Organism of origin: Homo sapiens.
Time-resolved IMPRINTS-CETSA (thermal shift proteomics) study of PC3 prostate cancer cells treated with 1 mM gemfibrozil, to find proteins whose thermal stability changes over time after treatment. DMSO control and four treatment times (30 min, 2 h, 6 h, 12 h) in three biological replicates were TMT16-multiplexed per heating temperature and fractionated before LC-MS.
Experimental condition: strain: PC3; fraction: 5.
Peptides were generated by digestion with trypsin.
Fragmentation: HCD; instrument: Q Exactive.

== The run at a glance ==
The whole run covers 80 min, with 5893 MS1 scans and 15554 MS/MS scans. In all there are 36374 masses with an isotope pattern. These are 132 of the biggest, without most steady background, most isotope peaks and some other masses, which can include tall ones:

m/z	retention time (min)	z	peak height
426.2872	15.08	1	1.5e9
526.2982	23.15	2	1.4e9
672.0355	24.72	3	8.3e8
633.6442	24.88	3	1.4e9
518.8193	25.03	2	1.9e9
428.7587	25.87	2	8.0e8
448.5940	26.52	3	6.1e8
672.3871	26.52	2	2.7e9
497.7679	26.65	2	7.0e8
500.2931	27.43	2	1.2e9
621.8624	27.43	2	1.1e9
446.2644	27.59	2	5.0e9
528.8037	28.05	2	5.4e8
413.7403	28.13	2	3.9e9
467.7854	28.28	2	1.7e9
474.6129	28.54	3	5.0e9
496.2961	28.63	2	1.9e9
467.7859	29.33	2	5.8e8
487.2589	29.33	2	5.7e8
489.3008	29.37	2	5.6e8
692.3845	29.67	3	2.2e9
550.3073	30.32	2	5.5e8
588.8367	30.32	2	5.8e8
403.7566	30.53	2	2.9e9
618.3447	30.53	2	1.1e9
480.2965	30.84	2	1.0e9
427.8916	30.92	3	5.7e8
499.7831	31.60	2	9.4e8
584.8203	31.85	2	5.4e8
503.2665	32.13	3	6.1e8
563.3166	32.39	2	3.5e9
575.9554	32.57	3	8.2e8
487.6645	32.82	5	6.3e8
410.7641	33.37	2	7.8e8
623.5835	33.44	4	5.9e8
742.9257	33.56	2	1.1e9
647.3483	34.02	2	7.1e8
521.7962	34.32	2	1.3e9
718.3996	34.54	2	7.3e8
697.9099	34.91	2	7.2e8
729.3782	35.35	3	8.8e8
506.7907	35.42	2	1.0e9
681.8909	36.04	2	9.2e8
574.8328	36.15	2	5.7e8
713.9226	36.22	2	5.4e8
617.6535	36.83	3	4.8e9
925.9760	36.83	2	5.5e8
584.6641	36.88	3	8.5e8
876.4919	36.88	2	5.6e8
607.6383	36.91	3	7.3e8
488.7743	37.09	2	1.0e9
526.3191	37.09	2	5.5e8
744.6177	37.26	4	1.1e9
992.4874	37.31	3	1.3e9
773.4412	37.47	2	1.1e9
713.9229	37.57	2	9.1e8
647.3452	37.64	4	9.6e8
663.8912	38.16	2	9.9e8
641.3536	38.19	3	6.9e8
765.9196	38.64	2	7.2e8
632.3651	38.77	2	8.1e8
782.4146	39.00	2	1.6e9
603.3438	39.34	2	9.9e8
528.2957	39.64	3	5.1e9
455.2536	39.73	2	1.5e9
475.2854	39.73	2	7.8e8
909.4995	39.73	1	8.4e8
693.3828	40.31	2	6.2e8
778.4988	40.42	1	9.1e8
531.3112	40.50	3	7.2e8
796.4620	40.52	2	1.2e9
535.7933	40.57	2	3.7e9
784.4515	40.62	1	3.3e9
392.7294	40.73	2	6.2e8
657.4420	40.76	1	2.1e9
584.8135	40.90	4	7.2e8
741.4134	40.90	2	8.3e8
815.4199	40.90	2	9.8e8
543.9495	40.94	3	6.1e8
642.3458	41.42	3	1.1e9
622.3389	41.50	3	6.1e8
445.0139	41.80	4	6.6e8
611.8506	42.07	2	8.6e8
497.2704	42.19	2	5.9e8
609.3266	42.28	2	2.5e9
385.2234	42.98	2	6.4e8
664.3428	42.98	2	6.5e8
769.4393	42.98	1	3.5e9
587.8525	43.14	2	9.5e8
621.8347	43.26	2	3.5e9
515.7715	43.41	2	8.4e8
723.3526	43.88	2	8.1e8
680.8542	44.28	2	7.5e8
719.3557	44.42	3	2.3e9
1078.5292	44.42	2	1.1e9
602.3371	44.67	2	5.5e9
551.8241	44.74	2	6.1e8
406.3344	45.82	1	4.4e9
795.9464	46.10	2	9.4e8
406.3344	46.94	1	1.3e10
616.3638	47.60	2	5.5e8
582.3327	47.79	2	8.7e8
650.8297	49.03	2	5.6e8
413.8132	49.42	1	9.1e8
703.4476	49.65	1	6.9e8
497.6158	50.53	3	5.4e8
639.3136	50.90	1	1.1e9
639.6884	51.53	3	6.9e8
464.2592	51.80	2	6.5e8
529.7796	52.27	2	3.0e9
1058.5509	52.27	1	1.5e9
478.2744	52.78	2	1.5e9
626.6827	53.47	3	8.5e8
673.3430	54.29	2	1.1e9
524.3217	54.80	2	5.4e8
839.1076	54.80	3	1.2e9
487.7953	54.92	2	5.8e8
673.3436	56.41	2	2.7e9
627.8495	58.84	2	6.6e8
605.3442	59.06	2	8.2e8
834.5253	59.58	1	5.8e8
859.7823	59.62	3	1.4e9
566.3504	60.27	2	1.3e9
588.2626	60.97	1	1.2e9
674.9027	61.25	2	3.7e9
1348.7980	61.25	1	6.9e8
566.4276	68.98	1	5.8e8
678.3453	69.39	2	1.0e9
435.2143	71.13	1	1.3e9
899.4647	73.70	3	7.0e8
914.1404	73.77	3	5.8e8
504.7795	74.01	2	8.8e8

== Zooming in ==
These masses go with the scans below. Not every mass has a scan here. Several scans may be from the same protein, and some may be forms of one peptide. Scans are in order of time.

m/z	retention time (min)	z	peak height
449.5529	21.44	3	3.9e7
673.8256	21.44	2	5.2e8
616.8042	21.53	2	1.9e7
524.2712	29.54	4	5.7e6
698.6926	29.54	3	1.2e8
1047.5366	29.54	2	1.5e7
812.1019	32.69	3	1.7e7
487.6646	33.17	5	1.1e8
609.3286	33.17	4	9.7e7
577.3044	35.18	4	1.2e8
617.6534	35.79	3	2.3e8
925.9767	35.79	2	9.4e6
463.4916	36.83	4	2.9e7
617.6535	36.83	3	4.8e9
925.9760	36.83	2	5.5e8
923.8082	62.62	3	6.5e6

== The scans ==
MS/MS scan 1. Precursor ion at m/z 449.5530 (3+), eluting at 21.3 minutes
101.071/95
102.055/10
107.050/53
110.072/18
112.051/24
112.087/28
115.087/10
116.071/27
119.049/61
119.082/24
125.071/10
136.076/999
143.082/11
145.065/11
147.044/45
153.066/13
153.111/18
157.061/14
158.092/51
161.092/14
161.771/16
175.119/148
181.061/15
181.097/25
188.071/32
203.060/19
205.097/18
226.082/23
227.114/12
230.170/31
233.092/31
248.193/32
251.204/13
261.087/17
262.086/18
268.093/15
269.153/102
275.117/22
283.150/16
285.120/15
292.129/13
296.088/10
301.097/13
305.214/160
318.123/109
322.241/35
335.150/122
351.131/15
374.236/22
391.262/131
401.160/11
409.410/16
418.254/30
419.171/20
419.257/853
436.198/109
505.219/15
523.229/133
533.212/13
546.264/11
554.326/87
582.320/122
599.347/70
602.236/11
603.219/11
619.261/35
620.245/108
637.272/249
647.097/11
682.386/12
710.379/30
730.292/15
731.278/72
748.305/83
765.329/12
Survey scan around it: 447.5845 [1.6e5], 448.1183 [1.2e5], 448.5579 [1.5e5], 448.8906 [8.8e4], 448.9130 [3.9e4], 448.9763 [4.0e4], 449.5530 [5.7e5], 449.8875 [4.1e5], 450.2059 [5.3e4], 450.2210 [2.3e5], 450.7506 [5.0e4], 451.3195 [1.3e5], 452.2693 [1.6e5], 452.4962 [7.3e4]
Possible sequences:
1. [TMTpro]-NYQNSTC[Carbamidomethyl]R (99%)
Source protein: Protease 1 (P15636, Achromobacter lyticus), a common contaminant
Assignments:
175.119,y1
335.150,y2
436.198,y3
523.229,y4
637.272,y5
765.329,y6
419.257,b1
582.320,b2
710.379,b3
158.092,y1-NH3
318.123,y2-NH3
419.171,y3-NH3
505.219,y4-H2O
619.261,y5-H2O
620.245,y5-NH3
748.305,y6-NH3
391.262,a1
554.326,a2
682.386,a3
262.086,internal-TC[Carbamidomethyl]
292.129,internal-YQ
101.071,imm. Q
112.087,imm. R-NH3
136.076,imm. Y
305.214,tag ion

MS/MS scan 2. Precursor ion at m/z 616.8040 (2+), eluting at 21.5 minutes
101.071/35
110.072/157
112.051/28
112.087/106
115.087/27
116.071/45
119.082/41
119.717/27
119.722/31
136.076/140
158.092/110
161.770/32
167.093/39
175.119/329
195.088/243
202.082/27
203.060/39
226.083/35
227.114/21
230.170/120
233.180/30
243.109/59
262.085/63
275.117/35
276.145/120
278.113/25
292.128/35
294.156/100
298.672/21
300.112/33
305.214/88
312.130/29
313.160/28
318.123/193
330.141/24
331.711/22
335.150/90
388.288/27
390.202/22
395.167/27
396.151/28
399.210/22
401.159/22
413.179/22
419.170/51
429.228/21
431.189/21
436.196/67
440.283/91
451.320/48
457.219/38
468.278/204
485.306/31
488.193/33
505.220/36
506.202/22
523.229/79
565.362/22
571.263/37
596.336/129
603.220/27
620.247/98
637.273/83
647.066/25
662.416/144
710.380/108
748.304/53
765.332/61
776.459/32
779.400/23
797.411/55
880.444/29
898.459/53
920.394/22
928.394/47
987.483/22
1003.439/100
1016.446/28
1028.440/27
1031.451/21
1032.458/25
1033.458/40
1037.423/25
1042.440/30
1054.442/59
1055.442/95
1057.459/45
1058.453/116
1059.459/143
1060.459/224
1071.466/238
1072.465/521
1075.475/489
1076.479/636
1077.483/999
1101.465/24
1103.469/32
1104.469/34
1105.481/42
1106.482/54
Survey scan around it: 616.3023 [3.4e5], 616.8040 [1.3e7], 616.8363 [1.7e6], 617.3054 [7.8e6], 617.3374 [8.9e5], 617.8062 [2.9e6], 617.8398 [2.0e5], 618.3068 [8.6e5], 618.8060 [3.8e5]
Against scan 1, the neutral mass is about 114.04 Da lighter. Shared peaks include scan 1's y1, y2, y3, y4, y5 and y6. Shifted by that mass: scan 1's b2 to 468.278 (b1 here), b3 to 596.336 (b2 here).
Possible sequences:
1. [TMTpro]-YQNSTC[Carbamidomethyl]R (99%)
Source protein: Protease 1 (P15636, Achromobacter lyticus), a common contaminant
Assignments:
175.119,y1
335.150,y2
436.196,y3
523.229,y4
637.273,y5
765.332,y6
468.278,b1
596.336,b2
710.380,b3
797.411,b4
898.459,b5
158.092,y1-NH3
318.123,y2-NH3
419.170,y3-NH3
505.220,y4-H2O
506.202,y4-NH3
620.247,y5-NH3
748.304,y6-NH3
779.400,b4-H2O
880.444,b5-H2O
440.283,a1
312.130,internal-QNS-H2O
330.141,internal-QNS
431.189,internal-QNST
101.071,imm. Q
112.087,imm. R-NH3
136.076,imm. Y
305.214,tag ion

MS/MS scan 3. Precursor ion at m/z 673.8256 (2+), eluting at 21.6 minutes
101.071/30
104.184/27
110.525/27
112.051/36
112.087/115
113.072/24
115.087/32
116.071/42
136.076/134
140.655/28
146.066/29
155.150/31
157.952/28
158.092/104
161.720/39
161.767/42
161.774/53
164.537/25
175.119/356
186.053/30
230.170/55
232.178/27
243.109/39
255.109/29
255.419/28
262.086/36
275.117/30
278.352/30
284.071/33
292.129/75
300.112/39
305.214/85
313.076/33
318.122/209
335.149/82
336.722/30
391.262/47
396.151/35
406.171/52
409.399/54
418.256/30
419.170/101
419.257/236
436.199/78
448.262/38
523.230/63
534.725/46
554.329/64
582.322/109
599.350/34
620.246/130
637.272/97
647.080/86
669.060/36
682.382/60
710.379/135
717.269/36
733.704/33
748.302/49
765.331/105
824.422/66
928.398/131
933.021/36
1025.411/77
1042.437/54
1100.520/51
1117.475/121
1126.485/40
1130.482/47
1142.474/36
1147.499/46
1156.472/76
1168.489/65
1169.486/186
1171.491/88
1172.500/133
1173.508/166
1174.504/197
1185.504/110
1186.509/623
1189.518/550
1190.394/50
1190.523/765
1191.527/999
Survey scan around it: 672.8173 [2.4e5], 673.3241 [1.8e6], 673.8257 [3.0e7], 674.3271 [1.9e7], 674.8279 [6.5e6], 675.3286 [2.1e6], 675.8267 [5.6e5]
Same neutral mass as scan 1, at another charge and at about the same time. Shared peaks include scan 1's b2, b3, y1, y2, y3, y4, y5 and y6.
Possible sequences:
1. [TMTpro]-NYQNSTC[Carbamidomethyl]R (99%)
Source protein: Protease 1 (P15636, Achromobacter lyticus), a common contaminant
Assignments:
175.119,y1
335.149,y2
436.199,y3
523.230,y4
637.272,y5
765.331,y6
928.398,y7
419.257,b1
582.322,b2
710.379,b3
824.422,b4
158.092,y1-NH3
318.122,y2-NH3
419.170,y3-NH3
620.246,y5-NH3
748.302,y6-NH3
391.262,a1
554.329,a2
682.382,a3
406.171,internal-YQN
101.071,imm. Q
112.087,imm. R-NH3
136.076,imm. Y
305.214,tag ion

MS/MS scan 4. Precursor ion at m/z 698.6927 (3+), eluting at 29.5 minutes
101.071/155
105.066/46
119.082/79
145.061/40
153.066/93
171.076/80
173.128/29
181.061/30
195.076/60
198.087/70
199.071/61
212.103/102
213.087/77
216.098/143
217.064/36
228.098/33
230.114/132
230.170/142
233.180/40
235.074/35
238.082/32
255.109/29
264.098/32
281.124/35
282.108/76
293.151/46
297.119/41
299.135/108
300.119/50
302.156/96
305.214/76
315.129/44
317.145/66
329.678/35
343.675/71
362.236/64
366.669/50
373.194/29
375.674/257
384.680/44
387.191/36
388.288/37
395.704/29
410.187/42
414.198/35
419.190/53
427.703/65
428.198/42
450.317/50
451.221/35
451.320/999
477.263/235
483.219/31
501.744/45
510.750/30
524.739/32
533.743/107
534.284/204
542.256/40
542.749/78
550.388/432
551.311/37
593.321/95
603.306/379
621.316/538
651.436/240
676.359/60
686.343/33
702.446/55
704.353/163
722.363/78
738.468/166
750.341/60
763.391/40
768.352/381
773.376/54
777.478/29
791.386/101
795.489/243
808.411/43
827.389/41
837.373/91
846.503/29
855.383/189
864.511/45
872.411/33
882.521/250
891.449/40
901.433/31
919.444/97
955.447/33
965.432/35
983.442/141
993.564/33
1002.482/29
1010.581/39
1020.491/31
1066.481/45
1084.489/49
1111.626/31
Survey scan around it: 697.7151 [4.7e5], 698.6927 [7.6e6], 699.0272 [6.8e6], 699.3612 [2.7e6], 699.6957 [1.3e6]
Possible sequences:
1. [TMTpro]-GDGSM[Oxidation]SQTQSGSTVK[TMTpro] (99%)
Source protein: Protease 1 (P15636, Achromobacter lyticus), a common contaminant
Assignments:
451.320,y1
550.388,y2
651.436,y3
738.468,y4
795.489,y5
882.521,y6
1010.581,y7
1111.626,y8
362.236,b1
477.263,b2
534.284,b3
621.316,b4
768.352,b5
855.383,b6
983.442,b7
1084.489,b8
777.478,y5-H2O
864.511,y6-H2O
603.306,b4-H2O
704.353,b5-CH4SO
750.341,b5-H2O
791.386,b6-CH4SO
837.373,b6-H2O
919.444,b7-CH4SO
965.432,b7-H2O
1020.491,b8-CH4SO
1066.481,b8-H2O
593.321,a4
827.389,a6
955.447,a7
145.061,internal-GS
198.087,internal-SQ-H2O
212.103,internal-QT-H2O
216.098,internal-SQ
217.064,internal-SM[Oxidation]-H2O
230.114,internal-QT
235.074,internal-SM[Oxidation]
299.135,internal-SQT-H2O
317.145,internal-SQT
101.071,imm. Q
305.214,tag ion

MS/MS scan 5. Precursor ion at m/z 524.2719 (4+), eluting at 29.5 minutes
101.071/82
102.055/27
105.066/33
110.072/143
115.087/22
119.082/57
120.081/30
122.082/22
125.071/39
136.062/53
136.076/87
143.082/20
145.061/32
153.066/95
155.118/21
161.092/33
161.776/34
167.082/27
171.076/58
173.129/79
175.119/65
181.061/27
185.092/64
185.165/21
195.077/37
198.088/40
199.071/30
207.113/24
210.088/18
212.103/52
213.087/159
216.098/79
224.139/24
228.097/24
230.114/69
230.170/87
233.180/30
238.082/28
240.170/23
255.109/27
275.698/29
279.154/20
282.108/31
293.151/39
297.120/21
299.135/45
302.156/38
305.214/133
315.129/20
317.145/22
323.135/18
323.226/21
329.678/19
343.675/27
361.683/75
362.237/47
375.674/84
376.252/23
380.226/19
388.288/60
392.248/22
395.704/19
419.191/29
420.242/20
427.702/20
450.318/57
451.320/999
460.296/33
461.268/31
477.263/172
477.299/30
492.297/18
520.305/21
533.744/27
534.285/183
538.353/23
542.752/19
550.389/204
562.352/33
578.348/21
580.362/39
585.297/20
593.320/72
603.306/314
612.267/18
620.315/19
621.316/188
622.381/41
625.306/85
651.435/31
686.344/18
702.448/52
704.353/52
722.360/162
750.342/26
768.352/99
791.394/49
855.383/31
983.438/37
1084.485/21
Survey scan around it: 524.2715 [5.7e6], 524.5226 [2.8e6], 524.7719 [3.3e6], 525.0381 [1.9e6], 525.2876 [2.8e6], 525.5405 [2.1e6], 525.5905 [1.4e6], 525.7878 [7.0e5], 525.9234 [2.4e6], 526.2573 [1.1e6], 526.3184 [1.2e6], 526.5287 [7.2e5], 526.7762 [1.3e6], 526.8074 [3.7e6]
Same neutral mass as scan 4, at another charge and at about the same time. The peaks in common include scan 4's b4, b5, b6, b7, b8, y1, y2 and y3.
Possible sequences:
1. [TMTpro]-GDGSM[Oxidation]SQTQSGSTVK[TMTpro] (99%)
Source protein: Protease 1 (P15636, Achromobacter lyticus), a common contaminant
Assignments:
451.320,y1
550.389,y2
275.698,y2^2
651.435,y3
362.237,b1
477.263,b2
534.285,b3
621.316,b4
768.352,b5
855.383,b6
983.438,b7
1084.485,b8
603.306,b4-H2O
704.353,b5-CH4SO
750.342,b5-H2O
593.320,a4
299.135,internal-SQT-H2O
317.145,internal-SQT
101.071,imm. Q
305.214,tag ion

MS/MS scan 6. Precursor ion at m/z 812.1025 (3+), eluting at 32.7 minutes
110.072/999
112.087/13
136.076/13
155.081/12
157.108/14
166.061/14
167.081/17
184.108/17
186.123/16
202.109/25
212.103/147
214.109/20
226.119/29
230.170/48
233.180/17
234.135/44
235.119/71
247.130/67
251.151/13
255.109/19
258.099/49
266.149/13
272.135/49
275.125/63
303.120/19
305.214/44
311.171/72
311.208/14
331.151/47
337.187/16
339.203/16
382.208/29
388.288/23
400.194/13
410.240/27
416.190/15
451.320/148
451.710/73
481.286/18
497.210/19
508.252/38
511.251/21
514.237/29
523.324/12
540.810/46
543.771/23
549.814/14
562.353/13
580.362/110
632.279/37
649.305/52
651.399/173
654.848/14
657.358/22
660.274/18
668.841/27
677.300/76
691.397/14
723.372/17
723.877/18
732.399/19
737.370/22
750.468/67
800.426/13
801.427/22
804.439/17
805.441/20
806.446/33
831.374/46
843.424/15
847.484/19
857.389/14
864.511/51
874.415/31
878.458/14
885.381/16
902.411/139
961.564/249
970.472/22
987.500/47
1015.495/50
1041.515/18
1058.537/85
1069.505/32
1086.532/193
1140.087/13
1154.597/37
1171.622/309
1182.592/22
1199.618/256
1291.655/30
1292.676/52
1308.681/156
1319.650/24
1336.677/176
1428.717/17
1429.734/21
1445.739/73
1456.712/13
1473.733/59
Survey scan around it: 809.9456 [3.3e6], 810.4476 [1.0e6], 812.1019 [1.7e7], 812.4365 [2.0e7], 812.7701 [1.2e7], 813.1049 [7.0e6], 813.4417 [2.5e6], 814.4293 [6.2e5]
Possible sequences:
1. RDQNYPGAIAIHHPNVAEK[TMTpro] (99%)
Source protein: Protease 1 (P15636, Achromobacter lyticus), a common contaminant
Assignments:
451.320,y1
580.362,y2
651.399,y3
750.468,y4
864.511,y5
961.564,y6
481.286,y6^2
549.814,y7^2
272.135,b2
400.194,b3
514.237,b4
677.300,b5
831.374,b7
416.190,b7^2
902.411,b8
451.710,b8^2
1015.495,b9
508.252,b9^2
1086.532,b10
543.771,b10^2
1199.618,b11
1336.677,b12
668.841,b12^2
1473.733,b13
737.370,b13^2
562.353,y2-H2O
847.484,y5-NH3
540.810,y7-H2O^2
255.109,b2-NH3
497.210,b4-NH3
660.274,b5-NH3
885.381,b8-NH3
1069.505,b10-NH3
1182.592,b11-NH3
1319.650,b12-NH3
1456.712,b13-NH3
649.305,a5
874.415,a8
987.500,a9
1058.537,a10
1171.622,a11
1308.681,a12
1445.739,a13
155.081,internal-PG
184.108,internal-PN-CO
212.103,internal-PN
226.119,internal-PGA
235.119,internal-HP
247.130,internal-HH-CO
251.151,internal-IH
275.125,internal-HH
311.171,internal-PNV
339.203,internal-PGAI
382.208,internal-PNVA
410.240,internal-PGAIA
511.251,internal-PNVAE
523.324,internal-PGAIAI
110.072,imm. H
112.087,imm. R-NH3
136.076,imm. Y
305.214,tag ion

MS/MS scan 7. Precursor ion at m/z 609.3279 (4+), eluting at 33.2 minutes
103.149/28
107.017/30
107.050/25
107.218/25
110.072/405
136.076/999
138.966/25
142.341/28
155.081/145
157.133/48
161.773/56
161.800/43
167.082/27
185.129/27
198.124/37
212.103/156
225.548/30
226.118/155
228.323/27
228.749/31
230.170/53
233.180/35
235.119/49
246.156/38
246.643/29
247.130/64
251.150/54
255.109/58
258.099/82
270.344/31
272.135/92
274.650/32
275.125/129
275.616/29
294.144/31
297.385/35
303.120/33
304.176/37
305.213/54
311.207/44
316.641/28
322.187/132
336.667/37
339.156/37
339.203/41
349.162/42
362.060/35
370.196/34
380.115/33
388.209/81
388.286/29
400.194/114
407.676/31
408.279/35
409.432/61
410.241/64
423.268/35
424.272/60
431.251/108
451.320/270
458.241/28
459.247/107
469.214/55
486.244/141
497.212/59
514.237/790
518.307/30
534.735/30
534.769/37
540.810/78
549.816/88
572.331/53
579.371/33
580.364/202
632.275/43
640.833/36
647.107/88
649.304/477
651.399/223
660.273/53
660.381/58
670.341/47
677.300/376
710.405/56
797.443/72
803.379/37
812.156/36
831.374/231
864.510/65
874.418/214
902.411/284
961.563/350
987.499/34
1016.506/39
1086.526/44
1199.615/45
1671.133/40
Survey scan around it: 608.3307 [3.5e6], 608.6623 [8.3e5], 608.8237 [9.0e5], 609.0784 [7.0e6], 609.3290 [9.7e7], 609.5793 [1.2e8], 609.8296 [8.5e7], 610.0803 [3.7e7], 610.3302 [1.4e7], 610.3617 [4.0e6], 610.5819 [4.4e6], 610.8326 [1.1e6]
The same neutral mass as scan 6, at another charge and at about the same time. Recurring here: that scan's b10, b11, y1, y2, y3, y5, y6 and y7^2.
Possible sequences:
1. RDQNYPGAIAIHHPNVAEK[TMTpro] (99%)
Source protein: Protease 1 (P15636, Achromobacter lyticus), a common contaminant
Assignments:
451.320,y1
580.364,y2
651.399,y3
864.510,y5
961.563,y6
549.816,y7^2
710.405,y10^2
272.135,b2
400.194,b3
514.237,b4
677.300,b5
339.156,b5^2
831.374,b7
902.411,b8
1086.526,b10
1199.615,b11
540.810,y7-H2O^2
255.109,b2-NH3
497.212,b4-NH3
660.273,b5-NH3
407.676,b7-NH3^2
534.769,b10-H2O^2
486.244,a4
649.304,a5
803.379,a7
874.418,a8
155.081,internal-PG
157.133,internal-AI-CO
185.129,internal-AI
212.103,internal-PN
226.118,internal-PGA
235.119,internal-HP
247.130,internal-HH-CO
251.150,internal-IH
275.125,internal-HH
322.187,internal-AIH
339.203,internal-PGAI
349.162,internal-HPN
388.209,internal-IHH
410.241,internal-PGAIA
459.247,internal-AIHH
110.072,imm. H
136.076,imm. Y
305.213,tag ion

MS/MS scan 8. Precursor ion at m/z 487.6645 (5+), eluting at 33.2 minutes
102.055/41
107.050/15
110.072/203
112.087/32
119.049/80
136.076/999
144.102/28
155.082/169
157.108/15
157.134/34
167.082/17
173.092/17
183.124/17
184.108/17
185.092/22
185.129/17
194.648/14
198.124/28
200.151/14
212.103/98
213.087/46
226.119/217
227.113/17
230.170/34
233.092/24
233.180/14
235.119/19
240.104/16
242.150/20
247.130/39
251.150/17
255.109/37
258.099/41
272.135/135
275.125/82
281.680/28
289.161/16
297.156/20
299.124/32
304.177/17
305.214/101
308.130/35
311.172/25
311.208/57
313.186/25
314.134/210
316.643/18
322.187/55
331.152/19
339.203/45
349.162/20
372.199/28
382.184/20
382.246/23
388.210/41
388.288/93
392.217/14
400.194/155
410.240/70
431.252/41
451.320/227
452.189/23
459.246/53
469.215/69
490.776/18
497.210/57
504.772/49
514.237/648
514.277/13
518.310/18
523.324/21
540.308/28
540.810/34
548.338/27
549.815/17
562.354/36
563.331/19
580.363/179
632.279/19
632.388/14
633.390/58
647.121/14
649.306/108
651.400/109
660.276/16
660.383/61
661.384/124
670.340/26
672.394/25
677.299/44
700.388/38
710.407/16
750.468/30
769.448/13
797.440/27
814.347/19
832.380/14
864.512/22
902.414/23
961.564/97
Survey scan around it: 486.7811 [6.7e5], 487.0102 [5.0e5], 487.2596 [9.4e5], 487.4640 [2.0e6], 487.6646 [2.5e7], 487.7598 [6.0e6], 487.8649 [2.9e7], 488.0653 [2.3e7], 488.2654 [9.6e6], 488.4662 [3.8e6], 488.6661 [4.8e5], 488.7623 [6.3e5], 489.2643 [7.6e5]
Same neutral mass as scan 6, in a different charge state. The peaks in common include that scan's b8, y1, y2, y3, y4, y5, y6 and y7^2.
Possible sequences:
1. RDQNYPGAIAIHHPNVAEK[TMTpro] (99%)
Source protein: Protease 1 (P15636, Achromobacter lyticus), a common contaminant
Assignments:
451.320,y1
580.363,y2
651.400,y3
750.468,y4
864.512,y5
961.564,y6
549.815,y7^2
710.407,y10^2
272.135,b2
400.194,b3
514.237,b4
677.299,b5
902.414,b8
562.354,y2-H2O
563.331,y2-NH3
281.680,y2-H2O^2
633.390,y3-H2O
540.810,y7-H2O^2
255.109,b2-NH3
382.184,b3-H2O
497.210,b4-NH3
660.276,b5-NH3
814.347,b7-NH3
372.199,a3
649.306,a5
155.082,internal-PG
157.134,internal-AI-CO
184.108,internal-PN-CO
185.129,internal-AI
212.103,internal-PN
226.119,internal-PGA
235.119,internal-HP
242.150,internal-GAI
247.130,internal-HH-CO
251.150,internal-IH
275.125,internal-HH
311.172,internal-PNV
313.186,internal-GAIA
322.187,internal-AIH
339.203,internal-PGAI
349.162,internal-HPN
388.210,internal-IHH
410.240,internal-PGAIA
459.246,internal-AIHH
523.324,internal-PGAIAI
102.055,imm. E
110.072,imm. H
112.087,imm. R-NH3
136.076,imm. Y
305.214,tag ion

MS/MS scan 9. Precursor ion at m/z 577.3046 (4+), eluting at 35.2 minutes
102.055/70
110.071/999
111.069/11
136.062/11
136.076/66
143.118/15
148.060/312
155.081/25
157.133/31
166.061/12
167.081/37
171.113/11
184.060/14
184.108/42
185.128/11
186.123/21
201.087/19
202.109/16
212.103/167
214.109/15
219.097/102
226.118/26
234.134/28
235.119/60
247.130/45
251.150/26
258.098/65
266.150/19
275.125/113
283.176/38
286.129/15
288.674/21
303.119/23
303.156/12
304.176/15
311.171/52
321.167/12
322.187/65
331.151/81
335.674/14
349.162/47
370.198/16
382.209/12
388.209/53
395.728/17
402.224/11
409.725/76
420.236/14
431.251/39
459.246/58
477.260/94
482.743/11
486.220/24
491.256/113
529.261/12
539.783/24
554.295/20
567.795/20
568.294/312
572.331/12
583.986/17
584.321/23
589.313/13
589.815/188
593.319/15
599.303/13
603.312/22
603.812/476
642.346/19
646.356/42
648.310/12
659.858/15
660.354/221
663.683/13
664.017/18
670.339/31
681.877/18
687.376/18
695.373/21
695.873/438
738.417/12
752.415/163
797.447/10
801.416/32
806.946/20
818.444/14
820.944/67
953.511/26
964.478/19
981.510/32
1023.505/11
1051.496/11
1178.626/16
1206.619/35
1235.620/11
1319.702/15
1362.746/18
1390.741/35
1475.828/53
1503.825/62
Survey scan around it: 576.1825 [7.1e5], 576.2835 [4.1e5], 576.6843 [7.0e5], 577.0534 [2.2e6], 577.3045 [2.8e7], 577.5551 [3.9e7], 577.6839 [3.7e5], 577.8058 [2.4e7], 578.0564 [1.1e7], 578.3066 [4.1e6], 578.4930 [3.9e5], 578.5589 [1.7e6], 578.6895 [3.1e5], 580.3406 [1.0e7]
Possible sequences:
1. [TMTpro]-RDQNYPGAIAIHHPNVAE (99%)
Source protein: Protease 1 (P15636, Achromobacter lyticus), a common contaminant
Assignments:
148.060,y1
219.097,y2
529.261,y5
288.674,b2^2
818.444,b4
409.725,b4^2
981.510,b5
491.256,b5^2
539.783,b6^2
568.294,b7^2
1206.619,b8
603.812,b8^2
1319.702,b9
660.354,b9^2
1390.741,b10
695.873,b10^2
1503.825,b11
752.415,b11^2
820.944,b12^2
593.319,b13^3
663.683,b15^3
201.087,y2-H2O
648.310,y6-H2O
687.376,b3-NH3
801.416,b4-NH3
964.478,b5-NH3
482.743,b5-NH3^2
953.511,a5
1178.626,a8
1362.746,a10
1475.828,a11
143.118,internal-VA-CO
155.081,internal-PG
157.133,internal-AI-CO
171.113,internal-VA
184.108,internal-PN-CO
185.128,internal-AI
212.103,internal-PN
226.118,internal-PGA
235.119,internal-HP
247.130,internal-HH-CO
251.150,internal-IH
275.125,internal-HH
311.171,internal-PNV
322.187,internal-AIH
349.162,internal-HPN
382.209,internal-PNVA
388.209,internal-IHH
459.246,internal-AIHH
486.220,internal-HHPN
102.055,imm. E
110.071,imm. H
136.076,imm. Y
664.017,b15^3 iso1

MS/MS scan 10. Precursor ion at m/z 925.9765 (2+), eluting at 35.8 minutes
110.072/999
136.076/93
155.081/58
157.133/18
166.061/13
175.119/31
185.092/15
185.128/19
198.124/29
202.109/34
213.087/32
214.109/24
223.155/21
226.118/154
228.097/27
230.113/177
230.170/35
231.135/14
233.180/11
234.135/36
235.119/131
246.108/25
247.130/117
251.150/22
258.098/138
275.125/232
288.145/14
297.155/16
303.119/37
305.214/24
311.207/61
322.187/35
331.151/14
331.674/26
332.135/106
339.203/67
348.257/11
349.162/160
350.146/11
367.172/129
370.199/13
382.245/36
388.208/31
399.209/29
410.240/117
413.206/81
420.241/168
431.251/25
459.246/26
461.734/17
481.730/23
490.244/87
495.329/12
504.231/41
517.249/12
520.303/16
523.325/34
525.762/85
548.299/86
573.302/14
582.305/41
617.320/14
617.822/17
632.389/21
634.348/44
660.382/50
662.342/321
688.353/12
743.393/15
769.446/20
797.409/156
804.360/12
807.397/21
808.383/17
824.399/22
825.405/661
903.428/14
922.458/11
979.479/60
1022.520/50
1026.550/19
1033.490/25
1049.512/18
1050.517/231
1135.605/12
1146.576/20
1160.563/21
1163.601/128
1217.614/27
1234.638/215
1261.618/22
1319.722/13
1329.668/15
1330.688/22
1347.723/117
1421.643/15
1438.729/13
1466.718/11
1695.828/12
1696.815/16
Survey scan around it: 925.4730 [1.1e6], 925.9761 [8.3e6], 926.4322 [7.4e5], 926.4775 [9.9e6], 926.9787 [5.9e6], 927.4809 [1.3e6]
Possible sequences:
1. [TMTpro]-DQNYPGAIAIHHPN (99%)
Source protein: Protease 1 (P15636, Achromobacter lyticus), a common contaminant
Assignments:
230.113,y2
367.172,y3
504.231,y4
617.320,y5
688.353,y6
1026.550,y10
420.241,b1
548.299,b2
662.342,b3
825.405,b4
922.458,b5
979.479,b6
1050.517,b7
1163.601,b8
1234.638,b9
1347.723,b10
213.087,y2-NH3
349.162,y3-H2O
350.146,y3-NH3
807.397,b4-H2O
808.383,b4-NH3
1033.490,b7-NH3
1146.576,b8-NH3
1217.614,b9-NH3
1330.688,b10-NH3
520.303,a2
634.348,a3
797.409,a4
1022.520,a7
1135.605,a8
1319.722,a10
155.081,internal-PG
157.133,internal-AI-CO
185.128,internal-AI
223.155,internal-IH-CO
226.118,internal-PGA
235.119,internal-HP
247.130,internal-HH-CO
251.150,internal-IH
275.125,internal-HH
322.187,internal-AIH
339.203,internal-PGAI
388.208,internal-IHH
410.240,internal-PGAIA
459.246,internal-AIHH
523.325,internal-PGAIAI
110.072,imm. H
136.076,imm. Y
305.214,tag ion

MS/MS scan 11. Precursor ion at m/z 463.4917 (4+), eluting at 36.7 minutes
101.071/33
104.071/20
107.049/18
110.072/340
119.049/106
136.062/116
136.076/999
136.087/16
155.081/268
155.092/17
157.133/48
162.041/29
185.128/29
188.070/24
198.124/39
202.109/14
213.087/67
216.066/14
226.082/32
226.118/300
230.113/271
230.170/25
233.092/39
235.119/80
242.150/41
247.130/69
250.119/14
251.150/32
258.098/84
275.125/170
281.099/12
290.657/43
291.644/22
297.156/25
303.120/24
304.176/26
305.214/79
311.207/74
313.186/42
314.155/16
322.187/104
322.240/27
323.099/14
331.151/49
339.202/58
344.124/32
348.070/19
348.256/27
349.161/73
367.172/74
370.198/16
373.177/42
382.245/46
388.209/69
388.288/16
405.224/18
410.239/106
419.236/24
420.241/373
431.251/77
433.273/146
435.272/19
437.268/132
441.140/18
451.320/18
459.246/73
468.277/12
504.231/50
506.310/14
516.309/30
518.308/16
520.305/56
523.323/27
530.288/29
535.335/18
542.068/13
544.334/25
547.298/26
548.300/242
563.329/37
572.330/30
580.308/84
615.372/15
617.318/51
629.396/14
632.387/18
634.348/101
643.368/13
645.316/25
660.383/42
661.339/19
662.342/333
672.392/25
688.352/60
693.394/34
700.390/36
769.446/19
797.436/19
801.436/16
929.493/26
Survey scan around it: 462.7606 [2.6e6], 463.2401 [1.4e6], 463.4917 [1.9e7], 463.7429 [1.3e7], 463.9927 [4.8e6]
The same neutral mass as scan 10, in a different charge state. Recurring here: that scan's b1, b2, b3, y2, y3, y4, y5 and y6.
Possible sequences:
1. [TMTpro]-DQNYPGAIAIHHPN (99%)
Source protein: Protease 1 (P15636, Achromobacter lyticus), a common contaminant
Assignments:
230.113,y2
367.172,y3
504.231,y4
617.318,y5
688.352,y6
801.436,y7
929.493,y9
420.241,b1
548.300,b2
662.342,b3
213.087,y2-NH3
349.161,y3-H2O
530.288,b2-H2O
645.316,b3-NH3
520.305,a2
634.348,a3
155.081,internal-PG
157.133,internal-AI-CO
185.128,internal-AI
226.118,internal-PGA
235.119,internal-HP
242.150,internal-GAI
247.130,internal-HH-CO
251.150,internal-IH
275.125,internal-HH
313.186,internal-GAIA
322.187,internal-AIH
339.202,internal-PGAI
388.209,internal-IHH
410.239,internal-PGAIA
435.272,internal-IAIH
459.246,internal-AIHH
523.323,internal-PGAIAI
101.071,imm. Q
110.072,imm. H
136.076,imm. Y
305.214,tag ion

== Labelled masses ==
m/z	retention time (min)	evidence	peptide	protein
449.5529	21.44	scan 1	[TMTpro]-NYQNSTC[Carbamidomethyl]R	Protease 1 (P15636) of Achromobacter lyticus, a contaminant
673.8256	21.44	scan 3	[TMTpro]-NYQNSTC[Carbamidomethyl]R	Protease 1 (P15636) of Achromobacter lyticus, a contaminant
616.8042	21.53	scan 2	[TMTpro]-YQNSTC[Carbamidomethyl]R	Protease 1 (P15636) of Achromobacter lyticus, a contaminant
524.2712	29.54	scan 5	[TMTpro]-GDGSM[Oxidation]SQTQSGSTVK[TMTpro]	Protease 1 (P15636) of Achromobacter lyticus, a contaminant
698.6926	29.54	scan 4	[TMTpro]-GDGSM[Oxidation]SQTQSGSTVK[TMTpro]	Protease 1 (P15636) of Achromobacter lyticus, a contaminant
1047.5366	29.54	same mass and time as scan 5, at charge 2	[TMTpro]-GDGSM[Oxidation]SQTQSGSTVK[TMTpro]	Protease 1 (P15636) of Achromobacter lyticus, a contaminant
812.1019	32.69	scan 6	RDQNYPGAIAIHHPNVAEK[TMTpro]	Protease 1 (P15636) of Achromobacter lyticus, a contaminant
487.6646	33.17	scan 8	RDQNYPGAIAIHHPNVAEK[TMTpro]	Protease 1 (P15636) of Achromobacter lyticus, a contaminant
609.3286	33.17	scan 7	RDQNYPGAIAIHHPNVAEK[TMTpro]	Protease 1 (P15636) of Achromobacter lyticus, a contaminant
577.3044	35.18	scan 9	[TMTpro]-RDQNYPGAIAIHHPNVAE	Protease 1 (P15636) of Achromobacter lyticus, a contaminant
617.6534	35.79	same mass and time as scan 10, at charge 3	[TMTpro]-DQNYPGAIAIHHPN	Protease 1 (P15636) of Achromobacter lyticus, a contaminant
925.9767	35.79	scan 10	[TMTpro]-DQNYPGAIAIHHPN	Protease 1 (P15636) of Achromobacter lyticus, a contaminant
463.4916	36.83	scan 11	[TMTpro]-DQNYPGAIAIHHPN	Protease 1 (P15636) of Achromobacter lyticus, a contaminant
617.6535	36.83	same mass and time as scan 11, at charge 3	[TMTpro]-DQNYPGAIAIHHPN	Protease 1 (P15636) of Achromobacter lyticus, a contaminant
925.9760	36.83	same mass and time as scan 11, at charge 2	[TMTpro]-DQNYPGAIAIHHPN	Protease 1 (P15636) of Achromobacter lyticus, a contaminant
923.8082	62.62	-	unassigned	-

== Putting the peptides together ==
- Scans 1, 2, 3, 4, 5, 6, 7, 8, 9, 10 and 11: 6 peptides of Protease 1 (P15636, Achromobacter lyticus), a common contaminant. These scans cover residues 279-286, 297-311 and 342-360 of its 653 residues.